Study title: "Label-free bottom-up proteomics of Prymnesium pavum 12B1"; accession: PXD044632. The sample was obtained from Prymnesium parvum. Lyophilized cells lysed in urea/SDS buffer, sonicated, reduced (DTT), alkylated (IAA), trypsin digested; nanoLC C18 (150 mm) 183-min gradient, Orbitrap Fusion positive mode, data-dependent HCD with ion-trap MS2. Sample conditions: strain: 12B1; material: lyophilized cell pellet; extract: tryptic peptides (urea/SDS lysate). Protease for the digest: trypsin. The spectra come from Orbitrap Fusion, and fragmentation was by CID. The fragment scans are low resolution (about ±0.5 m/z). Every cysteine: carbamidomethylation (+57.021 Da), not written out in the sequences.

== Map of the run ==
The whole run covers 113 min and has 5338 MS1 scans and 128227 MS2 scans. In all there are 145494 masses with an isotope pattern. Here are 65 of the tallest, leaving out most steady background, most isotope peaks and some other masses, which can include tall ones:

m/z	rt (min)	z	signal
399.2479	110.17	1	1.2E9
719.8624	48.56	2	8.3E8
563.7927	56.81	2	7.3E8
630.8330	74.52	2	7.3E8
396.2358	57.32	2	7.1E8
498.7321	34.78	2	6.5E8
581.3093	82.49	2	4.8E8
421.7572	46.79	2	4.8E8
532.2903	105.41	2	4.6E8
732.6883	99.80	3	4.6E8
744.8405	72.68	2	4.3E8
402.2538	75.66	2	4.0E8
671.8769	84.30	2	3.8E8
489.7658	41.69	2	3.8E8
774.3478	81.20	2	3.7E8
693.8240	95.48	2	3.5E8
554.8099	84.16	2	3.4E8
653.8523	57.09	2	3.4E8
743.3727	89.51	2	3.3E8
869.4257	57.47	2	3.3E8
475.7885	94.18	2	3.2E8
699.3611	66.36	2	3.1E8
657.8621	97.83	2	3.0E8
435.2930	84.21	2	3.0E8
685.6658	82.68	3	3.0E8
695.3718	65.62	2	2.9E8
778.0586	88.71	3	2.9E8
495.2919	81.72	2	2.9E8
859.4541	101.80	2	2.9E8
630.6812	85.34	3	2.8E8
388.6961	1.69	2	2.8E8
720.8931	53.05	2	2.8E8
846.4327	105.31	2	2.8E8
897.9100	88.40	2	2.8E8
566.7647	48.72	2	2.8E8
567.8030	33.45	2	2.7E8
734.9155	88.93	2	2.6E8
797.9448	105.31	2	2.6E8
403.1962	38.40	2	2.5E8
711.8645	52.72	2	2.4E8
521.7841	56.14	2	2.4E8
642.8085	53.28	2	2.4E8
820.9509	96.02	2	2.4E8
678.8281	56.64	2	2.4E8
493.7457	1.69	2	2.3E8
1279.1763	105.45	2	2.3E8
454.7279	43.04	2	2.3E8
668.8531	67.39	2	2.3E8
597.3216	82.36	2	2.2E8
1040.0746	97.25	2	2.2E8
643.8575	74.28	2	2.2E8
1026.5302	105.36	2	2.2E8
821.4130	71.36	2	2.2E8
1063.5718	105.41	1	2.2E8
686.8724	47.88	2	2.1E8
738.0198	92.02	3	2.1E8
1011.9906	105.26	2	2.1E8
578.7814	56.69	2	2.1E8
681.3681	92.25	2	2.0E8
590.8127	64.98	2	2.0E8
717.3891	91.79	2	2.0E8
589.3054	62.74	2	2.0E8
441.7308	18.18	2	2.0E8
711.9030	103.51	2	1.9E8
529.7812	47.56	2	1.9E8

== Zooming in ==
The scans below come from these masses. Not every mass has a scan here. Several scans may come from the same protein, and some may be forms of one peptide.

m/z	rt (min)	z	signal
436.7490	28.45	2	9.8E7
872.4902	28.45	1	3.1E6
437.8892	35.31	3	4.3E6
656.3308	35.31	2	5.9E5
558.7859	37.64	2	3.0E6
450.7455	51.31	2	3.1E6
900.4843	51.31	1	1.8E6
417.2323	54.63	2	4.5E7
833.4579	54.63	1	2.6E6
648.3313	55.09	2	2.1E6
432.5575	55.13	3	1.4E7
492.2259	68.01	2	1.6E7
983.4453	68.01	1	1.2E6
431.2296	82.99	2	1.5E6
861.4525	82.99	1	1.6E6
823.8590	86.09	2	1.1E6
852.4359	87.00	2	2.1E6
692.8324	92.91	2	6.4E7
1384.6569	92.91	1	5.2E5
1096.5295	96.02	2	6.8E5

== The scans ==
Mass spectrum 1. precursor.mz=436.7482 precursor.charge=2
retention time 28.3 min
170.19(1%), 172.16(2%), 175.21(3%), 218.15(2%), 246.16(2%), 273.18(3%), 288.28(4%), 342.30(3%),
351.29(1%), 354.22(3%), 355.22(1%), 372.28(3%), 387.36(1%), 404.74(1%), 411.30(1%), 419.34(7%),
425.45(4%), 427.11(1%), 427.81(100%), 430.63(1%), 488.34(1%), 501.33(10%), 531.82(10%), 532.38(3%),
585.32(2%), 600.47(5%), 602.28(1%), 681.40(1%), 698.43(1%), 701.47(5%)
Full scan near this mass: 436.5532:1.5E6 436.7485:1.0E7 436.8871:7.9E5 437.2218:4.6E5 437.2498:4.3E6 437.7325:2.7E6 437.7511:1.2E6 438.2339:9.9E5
Ion assignments:
ion	m/z
y1	175.21
y2	288.28
y3	387.36
y4	501.33
y5	600.47
y6	701.47
b2	172.16
b3	273.18
b4	372.28
b7	698.43
y6-H2O(2+)	342.30
b4-H2O	354.22
prec-H2O(2+)	427.81
Interpretation: GNTVNVIR, 99%
Source protein: ADP/ATP translocase (E6Y2P6)

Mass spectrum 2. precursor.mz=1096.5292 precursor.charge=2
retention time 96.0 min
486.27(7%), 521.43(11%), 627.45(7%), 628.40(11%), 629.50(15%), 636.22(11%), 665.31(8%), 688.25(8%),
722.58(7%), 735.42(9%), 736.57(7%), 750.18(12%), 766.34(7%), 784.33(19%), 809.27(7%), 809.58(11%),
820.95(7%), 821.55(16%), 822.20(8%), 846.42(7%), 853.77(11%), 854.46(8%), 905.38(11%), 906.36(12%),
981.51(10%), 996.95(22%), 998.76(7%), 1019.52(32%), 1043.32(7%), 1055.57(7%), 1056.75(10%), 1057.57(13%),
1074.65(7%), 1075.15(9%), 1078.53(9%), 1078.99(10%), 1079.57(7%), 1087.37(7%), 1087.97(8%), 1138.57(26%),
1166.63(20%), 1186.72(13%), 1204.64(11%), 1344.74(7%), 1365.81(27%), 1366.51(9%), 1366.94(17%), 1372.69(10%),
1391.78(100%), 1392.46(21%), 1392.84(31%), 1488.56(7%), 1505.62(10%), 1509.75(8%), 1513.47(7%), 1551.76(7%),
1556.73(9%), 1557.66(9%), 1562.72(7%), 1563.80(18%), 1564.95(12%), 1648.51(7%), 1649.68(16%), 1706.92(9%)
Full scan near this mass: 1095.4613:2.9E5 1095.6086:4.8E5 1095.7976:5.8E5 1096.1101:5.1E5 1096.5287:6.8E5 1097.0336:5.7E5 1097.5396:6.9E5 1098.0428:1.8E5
Ion assignments:
ion	m/z
y4	521.43
y5	636.22
y6	735.42
y8	905.38
y9	1019.52
y10	1166.63
y12	1391.78
y13	1505.62
y14	1562.72
y15	1649.68
y16	1706.92
b5	486.27
b14	1344.74
b16	1556.73
y13-NH3	1488.56
b9-NH3	784.33
b16 13C	1557.66
Interpretation: LASDVGSGNPQFNGLVDCLTK, 99%
Source protein: ADP/ATP translocase (E6Y2P6)

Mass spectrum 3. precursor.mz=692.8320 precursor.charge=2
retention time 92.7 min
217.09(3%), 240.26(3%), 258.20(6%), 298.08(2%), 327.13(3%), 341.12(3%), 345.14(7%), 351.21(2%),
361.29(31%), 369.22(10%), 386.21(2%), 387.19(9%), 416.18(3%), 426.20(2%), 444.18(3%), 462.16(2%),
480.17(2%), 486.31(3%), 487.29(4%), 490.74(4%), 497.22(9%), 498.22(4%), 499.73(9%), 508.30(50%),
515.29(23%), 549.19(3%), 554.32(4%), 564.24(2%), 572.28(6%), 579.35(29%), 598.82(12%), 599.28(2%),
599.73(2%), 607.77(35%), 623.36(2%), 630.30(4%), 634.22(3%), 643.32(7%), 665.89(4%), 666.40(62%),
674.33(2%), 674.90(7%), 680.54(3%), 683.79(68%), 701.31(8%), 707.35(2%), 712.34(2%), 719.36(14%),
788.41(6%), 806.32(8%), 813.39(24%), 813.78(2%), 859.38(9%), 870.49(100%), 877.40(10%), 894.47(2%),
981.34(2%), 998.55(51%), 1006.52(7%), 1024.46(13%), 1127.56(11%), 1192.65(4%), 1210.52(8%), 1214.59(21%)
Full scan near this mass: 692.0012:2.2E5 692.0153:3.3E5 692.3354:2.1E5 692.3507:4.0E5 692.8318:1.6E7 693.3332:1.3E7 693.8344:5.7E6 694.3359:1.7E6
Ion assignments:
ion	m/z
y2	361.29
y3	508.30
y4	579.35
y5	666.40
y6	813.39
y7	870.49
y8	998.55
y8(2+)	499.73
y9	1127.56
y10	1214.59
y10(2+)	607.77
y11(2+)	643.32
b3	258.20
b4	387.19
b5	515.29
b6	572.28
b7	719.36
b8	806.32
b9	877.40
b10	1024.46
b11	1210.52
y10-H2O(2+)	598.82
b3-H2O	240.26
b4-H2O	369.22
b5-H2O	497.22
b6-H2O	554.32
b7-H2O	701.31
b8-H2O	788.41
b9-H2O	859.38
b10-H2O	1006.52
b11-H2O	1192.65
a5	487.29
prec-H2O(2+)	683.79
Interpretation: VASEQGFSAFWR, 99%
Source protein: ADP/ATP translocase (E6Y2P6)

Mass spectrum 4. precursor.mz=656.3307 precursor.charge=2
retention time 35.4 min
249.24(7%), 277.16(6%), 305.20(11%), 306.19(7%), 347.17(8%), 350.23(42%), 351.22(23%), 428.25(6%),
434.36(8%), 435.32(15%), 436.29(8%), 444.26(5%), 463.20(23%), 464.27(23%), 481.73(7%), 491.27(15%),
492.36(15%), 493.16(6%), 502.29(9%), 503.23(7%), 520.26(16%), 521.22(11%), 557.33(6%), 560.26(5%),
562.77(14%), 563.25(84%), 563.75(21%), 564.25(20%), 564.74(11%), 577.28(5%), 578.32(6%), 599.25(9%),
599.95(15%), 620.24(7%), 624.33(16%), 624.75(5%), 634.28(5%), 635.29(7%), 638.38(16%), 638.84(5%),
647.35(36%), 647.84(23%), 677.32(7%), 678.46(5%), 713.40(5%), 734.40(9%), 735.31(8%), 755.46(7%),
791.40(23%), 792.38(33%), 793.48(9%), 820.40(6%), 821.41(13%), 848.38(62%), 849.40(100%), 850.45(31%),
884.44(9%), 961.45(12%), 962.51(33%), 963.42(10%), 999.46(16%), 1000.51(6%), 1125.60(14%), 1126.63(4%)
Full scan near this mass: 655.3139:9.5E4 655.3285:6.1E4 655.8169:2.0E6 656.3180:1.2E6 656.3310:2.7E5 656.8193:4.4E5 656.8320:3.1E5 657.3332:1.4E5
Ion assignments:
ion	m/z
y5	599.25
y7	755.46
y8	884.44
y9	999.46
y11(2+)	599.95
b4	428.25
b5	557.33
b7	713.40
y2-NH3	277.16
prec-H2O(2+)	647.35
Interpretation: IAKDEGVSAM(ox)FK, 90%
Source protein: ADP/ATP translocase (E6Y2P6)

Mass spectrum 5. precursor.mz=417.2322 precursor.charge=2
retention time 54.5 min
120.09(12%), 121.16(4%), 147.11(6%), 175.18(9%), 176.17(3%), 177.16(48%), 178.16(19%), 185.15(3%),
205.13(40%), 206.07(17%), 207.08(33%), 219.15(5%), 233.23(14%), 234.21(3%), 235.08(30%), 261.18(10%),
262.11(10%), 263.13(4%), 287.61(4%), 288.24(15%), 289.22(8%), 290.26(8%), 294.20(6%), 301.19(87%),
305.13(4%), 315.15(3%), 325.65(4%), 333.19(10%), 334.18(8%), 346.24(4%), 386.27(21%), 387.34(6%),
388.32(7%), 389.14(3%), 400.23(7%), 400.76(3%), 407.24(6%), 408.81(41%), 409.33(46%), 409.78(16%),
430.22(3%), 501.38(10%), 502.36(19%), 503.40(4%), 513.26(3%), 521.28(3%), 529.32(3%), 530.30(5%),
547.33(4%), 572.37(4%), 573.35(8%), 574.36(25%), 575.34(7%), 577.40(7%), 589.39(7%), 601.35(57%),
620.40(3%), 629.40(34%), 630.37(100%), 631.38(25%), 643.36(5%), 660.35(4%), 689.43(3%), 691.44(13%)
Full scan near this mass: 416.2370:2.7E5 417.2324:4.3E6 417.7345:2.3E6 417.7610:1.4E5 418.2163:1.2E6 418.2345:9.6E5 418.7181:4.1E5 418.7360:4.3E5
Ion assignments:
ion	m/z
y1	175.18
y2	288.24
y3	387.34
y4	501.38
y5	572.37
y6	629.40
b2	205.13
b3	262.11
b4	333.19
b5-NH3	430.22
b6-NH3	529.32
a2	177.16
imm. F	120.09
Interpretation: GFGANVLR, 99%
Source protein: ADP/ATP translocase (E6Y2P6)

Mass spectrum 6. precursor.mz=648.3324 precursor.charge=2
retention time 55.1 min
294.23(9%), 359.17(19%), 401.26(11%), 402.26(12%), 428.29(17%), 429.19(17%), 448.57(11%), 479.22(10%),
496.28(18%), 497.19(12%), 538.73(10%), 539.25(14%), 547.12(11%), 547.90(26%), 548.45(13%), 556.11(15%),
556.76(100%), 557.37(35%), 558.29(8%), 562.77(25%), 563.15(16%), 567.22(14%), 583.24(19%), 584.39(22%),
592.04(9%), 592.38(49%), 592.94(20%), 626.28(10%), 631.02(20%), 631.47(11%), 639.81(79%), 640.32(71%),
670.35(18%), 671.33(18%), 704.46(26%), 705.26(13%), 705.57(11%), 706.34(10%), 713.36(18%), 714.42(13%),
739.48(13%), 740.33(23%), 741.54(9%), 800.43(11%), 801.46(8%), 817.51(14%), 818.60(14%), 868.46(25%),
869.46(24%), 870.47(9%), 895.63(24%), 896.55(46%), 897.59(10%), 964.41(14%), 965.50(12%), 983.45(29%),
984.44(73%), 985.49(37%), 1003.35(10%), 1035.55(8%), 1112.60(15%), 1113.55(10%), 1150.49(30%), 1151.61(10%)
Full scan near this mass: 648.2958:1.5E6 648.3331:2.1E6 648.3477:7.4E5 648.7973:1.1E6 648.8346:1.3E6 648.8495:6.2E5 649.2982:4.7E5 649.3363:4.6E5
Relative to scan 4, this peptide measures about 16.00 Da lighter. Shared peaks include scan 4's b4, b5 and b7. Shifted by that mass, divided by the ion's charge: that scan's y5 to 583.24, y7 to 739.48, y8 to 868.46, y9 to 983.45, y11(2+) to 592.04.
Ion assignments:
ion	m/z
y2	294.23
y4	496.28
y5	583.24
y7	739.48
y8	868.46
y9	983.45
y10(2+)	556.76
y11(2+)	592.04
b4	428.29
b5	557.37
b7	713.36
b8	800.43
y4-NH3	479.22
b5-H2O	539.25
b10-H2O	984.44
prec-H2O(2+)	639.81
prec-NH3(2+)	640.32
b5 13C	558.29
b10-H2O 13C	985.49
Interpretation: IAKDEGVSAMFK, 99%
Source protein: ADP/ATP translocase (E6Y2P6)

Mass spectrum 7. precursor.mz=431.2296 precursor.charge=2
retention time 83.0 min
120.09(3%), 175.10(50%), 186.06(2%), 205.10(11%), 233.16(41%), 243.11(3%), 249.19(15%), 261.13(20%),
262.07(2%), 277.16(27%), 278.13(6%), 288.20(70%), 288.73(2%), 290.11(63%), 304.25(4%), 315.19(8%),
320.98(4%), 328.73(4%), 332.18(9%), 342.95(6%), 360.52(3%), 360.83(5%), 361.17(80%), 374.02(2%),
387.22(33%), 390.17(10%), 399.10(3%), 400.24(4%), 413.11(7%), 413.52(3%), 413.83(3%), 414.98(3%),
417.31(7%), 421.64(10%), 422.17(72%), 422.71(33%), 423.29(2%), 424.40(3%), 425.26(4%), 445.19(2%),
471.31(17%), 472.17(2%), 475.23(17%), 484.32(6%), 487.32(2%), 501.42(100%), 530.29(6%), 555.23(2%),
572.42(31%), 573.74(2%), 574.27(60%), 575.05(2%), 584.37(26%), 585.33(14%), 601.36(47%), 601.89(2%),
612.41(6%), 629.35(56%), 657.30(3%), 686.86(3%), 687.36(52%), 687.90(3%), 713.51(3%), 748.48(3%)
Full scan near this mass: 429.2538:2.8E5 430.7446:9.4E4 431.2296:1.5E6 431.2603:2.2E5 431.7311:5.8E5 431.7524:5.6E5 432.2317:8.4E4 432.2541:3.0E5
Relative to scan 5, the neutral mass is about 27.99 Da heavier. Recurring here: scan 5's y1, y2, y3, y4, y5 and y6. Shifted by that mass: scan 5's b2 to 233.16, b3 to 290.11, b4 to 361.17.
Ion assignments:
ion	m/z
y1	175.10
y2	288.20
y3	387.22
y4	501.42
y5	572.42
y6	629.35
y6(2+)	315.19
b2	233.16
b3	290.11
b4	361.17
b5	475.23
b6	574.27
b7	687.36
y4-NH3	484.32
y6-NH3	612.41
a2	205.10
prec-H2O(2+)	422.17
imm. F	120.09
Interpretation: (fo)-GFGANVLR, 90%
Source protein: ADP/ATP translocase (E6Y2P6)

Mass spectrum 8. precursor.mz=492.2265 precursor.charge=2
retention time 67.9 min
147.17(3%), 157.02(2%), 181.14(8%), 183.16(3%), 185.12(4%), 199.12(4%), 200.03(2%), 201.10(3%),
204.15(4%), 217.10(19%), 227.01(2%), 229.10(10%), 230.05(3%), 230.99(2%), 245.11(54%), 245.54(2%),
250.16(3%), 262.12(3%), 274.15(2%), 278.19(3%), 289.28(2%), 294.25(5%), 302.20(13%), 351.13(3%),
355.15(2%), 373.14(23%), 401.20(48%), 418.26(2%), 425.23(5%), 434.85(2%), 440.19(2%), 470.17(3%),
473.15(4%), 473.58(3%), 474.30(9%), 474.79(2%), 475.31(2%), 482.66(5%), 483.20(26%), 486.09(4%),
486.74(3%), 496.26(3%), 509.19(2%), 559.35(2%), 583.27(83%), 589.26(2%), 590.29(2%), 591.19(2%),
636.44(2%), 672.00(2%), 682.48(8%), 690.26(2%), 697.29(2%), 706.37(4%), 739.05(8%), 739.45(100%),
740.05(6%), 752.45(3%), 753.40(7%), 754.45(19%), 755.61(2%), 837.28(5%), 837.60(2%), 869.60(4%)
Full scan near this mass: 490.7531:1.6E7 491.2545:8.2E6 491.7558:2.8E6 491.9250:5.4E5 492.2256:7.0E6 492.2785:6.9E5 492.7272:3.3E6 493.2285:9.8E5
Relative to scan 6, this peptide measures about 312.21 Da lighter. Recurring here: scan 6's y2, y4, y5 and y7. Shifted by that mass: that scan's b5 to 245.11 (b2 here), b7 to 401.20 (b4 here).
Ion assignments:
ion	m/z
y1	147.17
y2	294.25
y3	425.23
y4	496.26
y5	583.27
y6	682.48
y7	739.45
b2	245.11
b3	302.20
b4	401.20
b6	559.35
b7	690.26
b8	837.28
b5-H2O	470.17
a2	217.10
a3	274.15
a4	373.14
prec-H2O(2+)	483.20
Interpretation: DEGVSAMFK, 99%
Source protein: ADP/ATP translocase (E6Y2P6)

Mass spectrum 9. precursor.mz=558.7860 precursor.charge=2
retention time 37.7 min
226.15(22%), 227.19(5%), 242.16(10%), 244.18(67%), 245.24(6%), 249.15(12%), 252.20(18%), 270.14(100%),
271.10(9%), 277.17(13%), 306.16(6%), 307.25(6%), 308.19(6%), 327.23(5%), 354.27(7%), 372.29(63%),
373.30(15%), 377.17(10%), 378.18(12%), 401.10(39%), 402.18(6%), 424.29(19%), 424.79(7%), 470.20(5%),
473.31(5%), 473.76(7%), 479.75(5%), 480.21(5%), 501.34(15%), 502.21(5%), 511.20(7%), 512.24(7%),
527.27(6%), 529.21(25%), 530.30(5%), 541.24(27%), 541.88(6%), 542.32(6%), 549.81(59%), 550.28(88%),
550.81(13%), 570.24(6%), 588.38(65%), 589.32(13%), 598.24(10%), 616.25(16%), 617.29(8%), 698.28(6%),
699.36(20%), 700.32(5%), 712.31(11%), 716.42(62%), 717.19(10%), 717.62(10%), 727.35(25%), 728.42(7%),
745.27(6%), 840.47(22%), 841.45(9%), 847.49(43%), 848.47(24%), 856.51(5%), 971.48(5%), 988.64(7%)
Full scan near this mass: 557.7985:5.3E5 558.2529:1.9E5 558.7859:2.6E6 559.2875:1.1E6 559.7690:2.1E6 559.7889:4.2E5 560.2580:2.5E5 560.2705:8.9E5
Ion assignments:
ion	m/z
y2	244.18
y3	372.29
y4	501.34
y5	588.38
y6	716.42
y7	847.49
y7(2+)	424.29
b2	270.14
b3	401.10
b4	529.21
b5	616.25
b6	745.27
y2-H2O	226.15
y3-H2O	354.27
y5-H2O	570.24
y6-NH3	699.36
b2-H2O	252.20
b4-H2O	511.20
b4-NH3	512.24
b5-H2O	598.24
b6-H2O	727.35
b7-NH3	856.51
a2	242.16
prec-H2O(2+)	550.28
b3 13C	402.18
y4 13C	502.21
b4 13C	530.30
y5 13C	589.32
b5 13C	617.29
y6-NH3 13C	700.32
y7 13C	848.47
Interpretation: (fo)-LQMQSEKPK, 90%
Source protein: ADP/ATP translocase (E6Y2P6)

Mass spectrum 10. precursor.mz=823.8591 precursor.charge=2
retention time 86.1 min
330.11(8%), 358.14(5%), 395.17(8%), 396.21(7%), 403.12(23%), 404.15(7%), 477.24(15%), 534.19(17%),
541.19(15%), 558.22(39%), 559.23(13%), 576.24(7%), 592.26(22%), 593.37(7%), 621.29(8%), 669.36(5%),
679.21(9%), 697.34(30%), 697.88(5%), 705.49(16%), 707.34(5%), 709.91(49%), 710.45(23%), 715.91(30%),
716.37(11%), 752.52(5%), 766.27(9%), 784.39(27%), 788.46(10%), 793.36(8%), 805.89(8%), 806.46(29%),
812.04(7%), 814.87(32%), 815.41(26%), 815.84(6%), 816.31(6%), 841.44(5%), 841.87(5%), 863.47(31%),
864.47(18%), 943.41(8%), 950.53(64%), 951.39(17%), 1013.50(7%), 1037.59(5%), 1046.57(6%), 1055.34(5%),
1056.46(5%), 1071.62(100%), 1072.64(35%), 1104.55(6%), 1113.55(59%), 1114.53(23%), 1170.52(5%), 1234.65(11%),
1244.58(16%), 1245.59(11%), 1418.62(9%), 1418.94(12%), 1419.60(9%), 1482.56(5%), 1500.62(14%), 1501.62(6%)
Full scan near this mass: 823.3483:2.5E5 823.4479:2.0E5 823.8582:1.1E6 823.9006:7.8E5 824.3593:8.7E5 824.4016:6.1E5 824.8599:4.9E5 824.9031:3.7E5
Ion assignments:
ion	m/z
y4	477.24
y5	592.26
y6	705.49
y7	806.46
y8	863.47
y9	950.53
y10	1113.55
y11	1244.58
y12(2+)	715.91
b3	403.12
b4	534.19
b5	697.34
b6	784.39
b7	841.44
b9	1055.34
b10	1170.52
b13	1500.62
y7-H2O	788.46
b5-H2O	679.21
b6-H2O	766.27
b9-H2O	1037.59
b13-H2O	1482.56
a5	669.36
prec-H2O(2+)	814.87
b3 13C	404.15
y5 13C	593.37
y8 13C	864.47
y9 13C	951.39
y10 13C	1114.53
y11 13C	1245.59
b13 13C	1501.62
Interpretation: SEWMYSGTLDCAVK, 99%
Source protein: ADP/ATP translocase (E6Y2P6)

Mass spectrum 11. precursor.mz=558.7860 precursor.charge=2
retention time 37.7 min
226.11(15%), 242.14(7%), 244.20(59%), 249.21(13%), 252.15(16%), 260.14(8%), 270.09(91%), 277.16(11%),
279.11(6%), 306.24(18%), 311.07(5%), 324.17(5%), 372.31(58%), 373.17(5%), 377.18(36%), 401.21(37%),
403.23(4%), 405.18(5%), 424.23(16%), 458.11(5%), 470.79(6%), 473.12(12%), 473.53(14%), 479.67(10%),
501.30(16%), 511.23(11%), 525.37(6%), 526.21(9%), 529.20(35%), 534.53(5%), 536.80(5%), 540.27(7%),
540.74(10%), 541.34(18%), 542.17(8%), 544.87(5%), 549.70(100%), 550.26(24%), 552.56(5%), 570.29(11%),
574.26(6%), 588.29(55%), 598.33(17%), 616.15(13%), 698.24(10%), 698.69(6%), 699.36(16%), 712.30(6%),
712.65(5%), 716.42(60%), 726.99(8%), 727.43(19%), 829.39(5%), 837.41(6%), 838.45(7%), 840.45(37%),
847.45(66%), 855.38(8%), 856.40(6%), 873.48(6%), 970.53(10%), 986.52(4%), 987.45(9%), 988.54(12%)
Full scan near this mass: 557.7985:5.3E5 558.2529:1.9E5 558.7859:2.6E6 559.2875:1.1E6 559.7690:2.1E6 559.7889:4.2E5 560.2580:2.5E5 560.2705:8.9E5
Same precursor as scan 9 and at about the same time. The peaks in common include scan 9's b5, y2, y3, y4, y5, y6, y7 and y7(2+).
Ion assignments:
ion	m/z
y2	244.20
y3	372.31
y4	501.30
y5	588.29
y6	716.42
y7	847.45
y7(2+)	424.23
b2	270.09
b3	401.21
b4	529.20
b5	616.15
b7	873.48
b8	970.53
y2-H2O	226.11
y5-H2O	570.29
y6-NH3	699.36
y7-H2O	829.39
b2-H2O	252.15
b4-H2O	511.23
b5-H2O	598.33
b7-H2O	855.38
a2	242.14
prec-H2O(2+)	549.70
Interpretation: (fo)-LQMQSEKPK, 90%
Source protein: ADP/ATP translocase (E6Y2P6)

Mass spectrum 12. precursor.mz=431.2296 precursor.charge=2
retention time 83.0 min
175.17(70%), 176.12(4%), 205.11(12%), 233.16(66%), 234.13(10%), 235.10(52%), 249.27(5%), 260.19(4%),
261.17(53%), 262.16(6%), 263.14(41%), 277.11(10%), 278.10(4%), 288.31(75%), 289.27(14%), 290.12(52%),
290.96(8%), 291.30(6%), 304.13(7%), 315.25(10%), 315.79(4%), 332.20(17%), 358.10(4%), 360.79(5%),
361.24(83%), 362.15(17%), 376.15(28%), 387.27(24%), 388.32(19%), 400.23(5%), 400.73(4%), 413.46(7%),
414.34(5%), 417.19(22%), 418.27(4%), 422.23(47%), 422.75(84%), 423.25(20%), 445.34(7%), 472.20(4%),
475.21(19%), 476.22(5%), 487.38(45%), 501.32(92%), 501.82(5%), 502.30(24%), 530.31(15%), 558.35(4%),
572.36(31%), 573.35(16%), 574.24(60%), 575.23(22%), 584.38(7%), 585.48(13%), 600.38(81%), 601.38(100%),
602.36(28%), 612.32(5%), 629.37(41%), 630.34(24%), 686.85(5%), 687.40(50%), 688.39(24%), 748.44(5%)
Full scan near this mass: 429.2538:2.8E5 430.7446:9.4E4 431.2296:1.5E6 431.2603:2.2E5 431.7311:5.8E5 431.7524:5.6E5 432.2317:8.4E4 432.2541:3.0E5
Same precursor as scan 7 and at about the same time. Shared peaks include that scan's b7, y1, y2, y3, y4, y5, y6 and y6(2+).
Ion assignments:
ion	m/z
y1	175.17
y2	288.31
y3	387.27
y4	501.32
y5	572.36
y6	629.37
y6(2+)	315.25
b2	233.16
b3	290.12
b4	361.24
b5	475.21
b6	574.24
b7	687.40
y6-NH3	612.32
a2	205.11
prec-H2O(2+)	422.23
b4 13C	362.15
b5 13C	476.22
y5 13C	573.35
b6 13C	575.23
b7 13C	688.39
Interpretation: (fo)-GFGANVLR, 90%
Source protein: ADP/ATP translocase (E6Y2P6)

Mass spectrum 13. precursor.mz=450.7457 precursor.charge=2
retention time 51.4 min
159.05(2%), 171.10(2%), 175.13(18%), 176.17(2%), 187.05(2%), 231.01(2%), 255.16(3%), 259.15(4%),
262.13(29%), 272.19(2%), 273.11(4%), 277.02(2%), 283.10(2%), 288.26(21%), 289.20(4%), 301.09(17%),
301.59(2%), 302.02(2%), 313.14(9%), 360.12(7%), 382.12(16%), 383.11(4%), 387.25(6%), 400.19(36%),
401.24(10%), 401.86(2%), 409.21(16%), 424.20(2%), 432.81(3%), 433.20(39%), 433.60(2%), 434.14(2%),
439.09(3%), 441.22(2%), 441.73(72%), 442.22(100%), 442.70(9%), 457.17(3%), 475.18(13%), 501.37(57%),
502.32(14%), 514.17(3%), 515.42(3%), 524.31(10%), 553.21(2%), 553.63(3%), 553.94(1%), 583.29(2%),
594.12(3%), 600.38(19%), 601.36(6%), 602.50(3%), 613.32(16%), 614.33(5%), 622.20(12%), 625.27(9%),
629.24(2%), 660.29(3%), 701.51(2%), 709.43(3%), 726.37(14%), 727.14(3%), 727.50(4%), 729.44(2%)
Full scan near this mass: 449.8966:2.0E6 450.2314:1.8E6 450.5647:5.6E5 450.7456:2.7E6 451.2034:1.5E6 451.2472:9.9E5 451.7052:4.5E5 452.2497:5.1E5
Against scan 1, the neutral mass is about 28.00 Da heavier. Recurring here: scan 1's y1, y2, y3, y4, y5 and y6. Shifted by that mass: that scan's b3 to 301.09, b4 to 400.19, b7 to 726.37.
Ion assignments:
ion	m/z
y1	175.13
y2	288.26
y3	387.25
y4	501.37
y5	600.38
y6	701.51
b3	301.09
b4	400.19
b5	514.17
b6	613.32
b7	726.37
y5-NH3	583.29
b3-H2O	283.10
b4-H2O	382.12
b7-NH3	709.43
a3	273.11
prec-H2O(2+)	442.22
b4 13C	401.24
y4 13C	502.32
y5 13C	601.36
b6 13C	614.33
Interpretation: (fo)-GNTVNVIR, 90%
Source protein: ADP/ATP translocase (E6Y2P6)

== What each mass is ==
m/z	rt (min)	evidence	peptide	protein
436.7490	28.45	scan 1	GNTVNVIR	ADP/ATP translocase (E6Y2P6)
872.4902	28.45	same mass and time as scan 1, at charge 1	GNTVNVIR	ADP/ATP translocase (E6Y2P6)
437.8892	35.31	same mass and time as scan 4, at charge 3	IAKDEGVSAM(ox)FK	ADP/ATP translocase (E6Y2P6)
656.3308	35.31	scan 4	IAKDEGVSAM(ox)FK	ADP/ATP translocase (E6Y2P6)
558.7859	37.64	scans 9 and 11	(fo)-LQMQSEKPK	ADP/ATP translocase (E6Y2P6)
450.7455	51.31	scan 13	(fo)-GNTVNVIR	ADP/ATP translocase (E6Y2P6)
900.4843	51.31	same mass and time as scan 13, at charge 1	(fo)-GNTVNVIR	ADP/ATP translocase (E6Y2P6)
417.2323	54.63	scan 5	GFGANVLR	ADP/ATP translocase (E6Y2P6)
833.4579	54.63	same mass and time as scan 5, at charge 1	GFGANVLR	ADP/ATP translocase (E6Y2P6)
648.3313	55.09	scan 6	IAKDEGVSAMFK	ADP/ATP translocase (E6Y2P6)
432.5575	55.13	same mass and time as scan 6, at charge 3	IAKDEGVSAMFK	ADP/ATP translocase (E6Y2P6)
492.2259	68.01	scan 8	DEGVSAMFK	ADP/ATP translocase (E6Y2P6)
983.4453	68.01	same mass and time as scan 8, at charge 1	DEGVSAMFK	ADP/ATP translocase (E6Y2P6)
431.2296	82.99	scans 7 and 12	(fo)-GFGANVLR	ADP/ATP translocase (E6Y2P6)
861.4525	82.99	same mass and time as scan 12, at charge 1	(fo)-GFGANVLR	ADP/ATP translocase (E6Y2P6)
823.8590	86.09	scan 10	SEWMYSGTLDCAVK	ADP/ATP translocase (E6Y2P6)
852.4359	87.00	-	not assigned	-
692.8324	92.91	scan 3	VASEQGFSAFWR	ADP/ATP translocase (E6Y2P6)
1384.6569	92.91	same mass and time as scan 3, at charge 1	VASEQGFSAFWR	ADP/ATP translocase (E6Y2P6)
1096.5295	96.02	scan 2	LASDVGSGNPQFNGLVDCLTK	ADP/ATP translocase (E6Y2P6)

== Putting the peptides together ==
- Scans 1, 2, 3, 4, 5, 6, 7, 8, 9, 10, 11, 12 and 13: 8 peptides of ADP/ATP translocase (E6Y2P6). These scans cover residues 126-145, 205-225 and 303-345 of its 365 residues.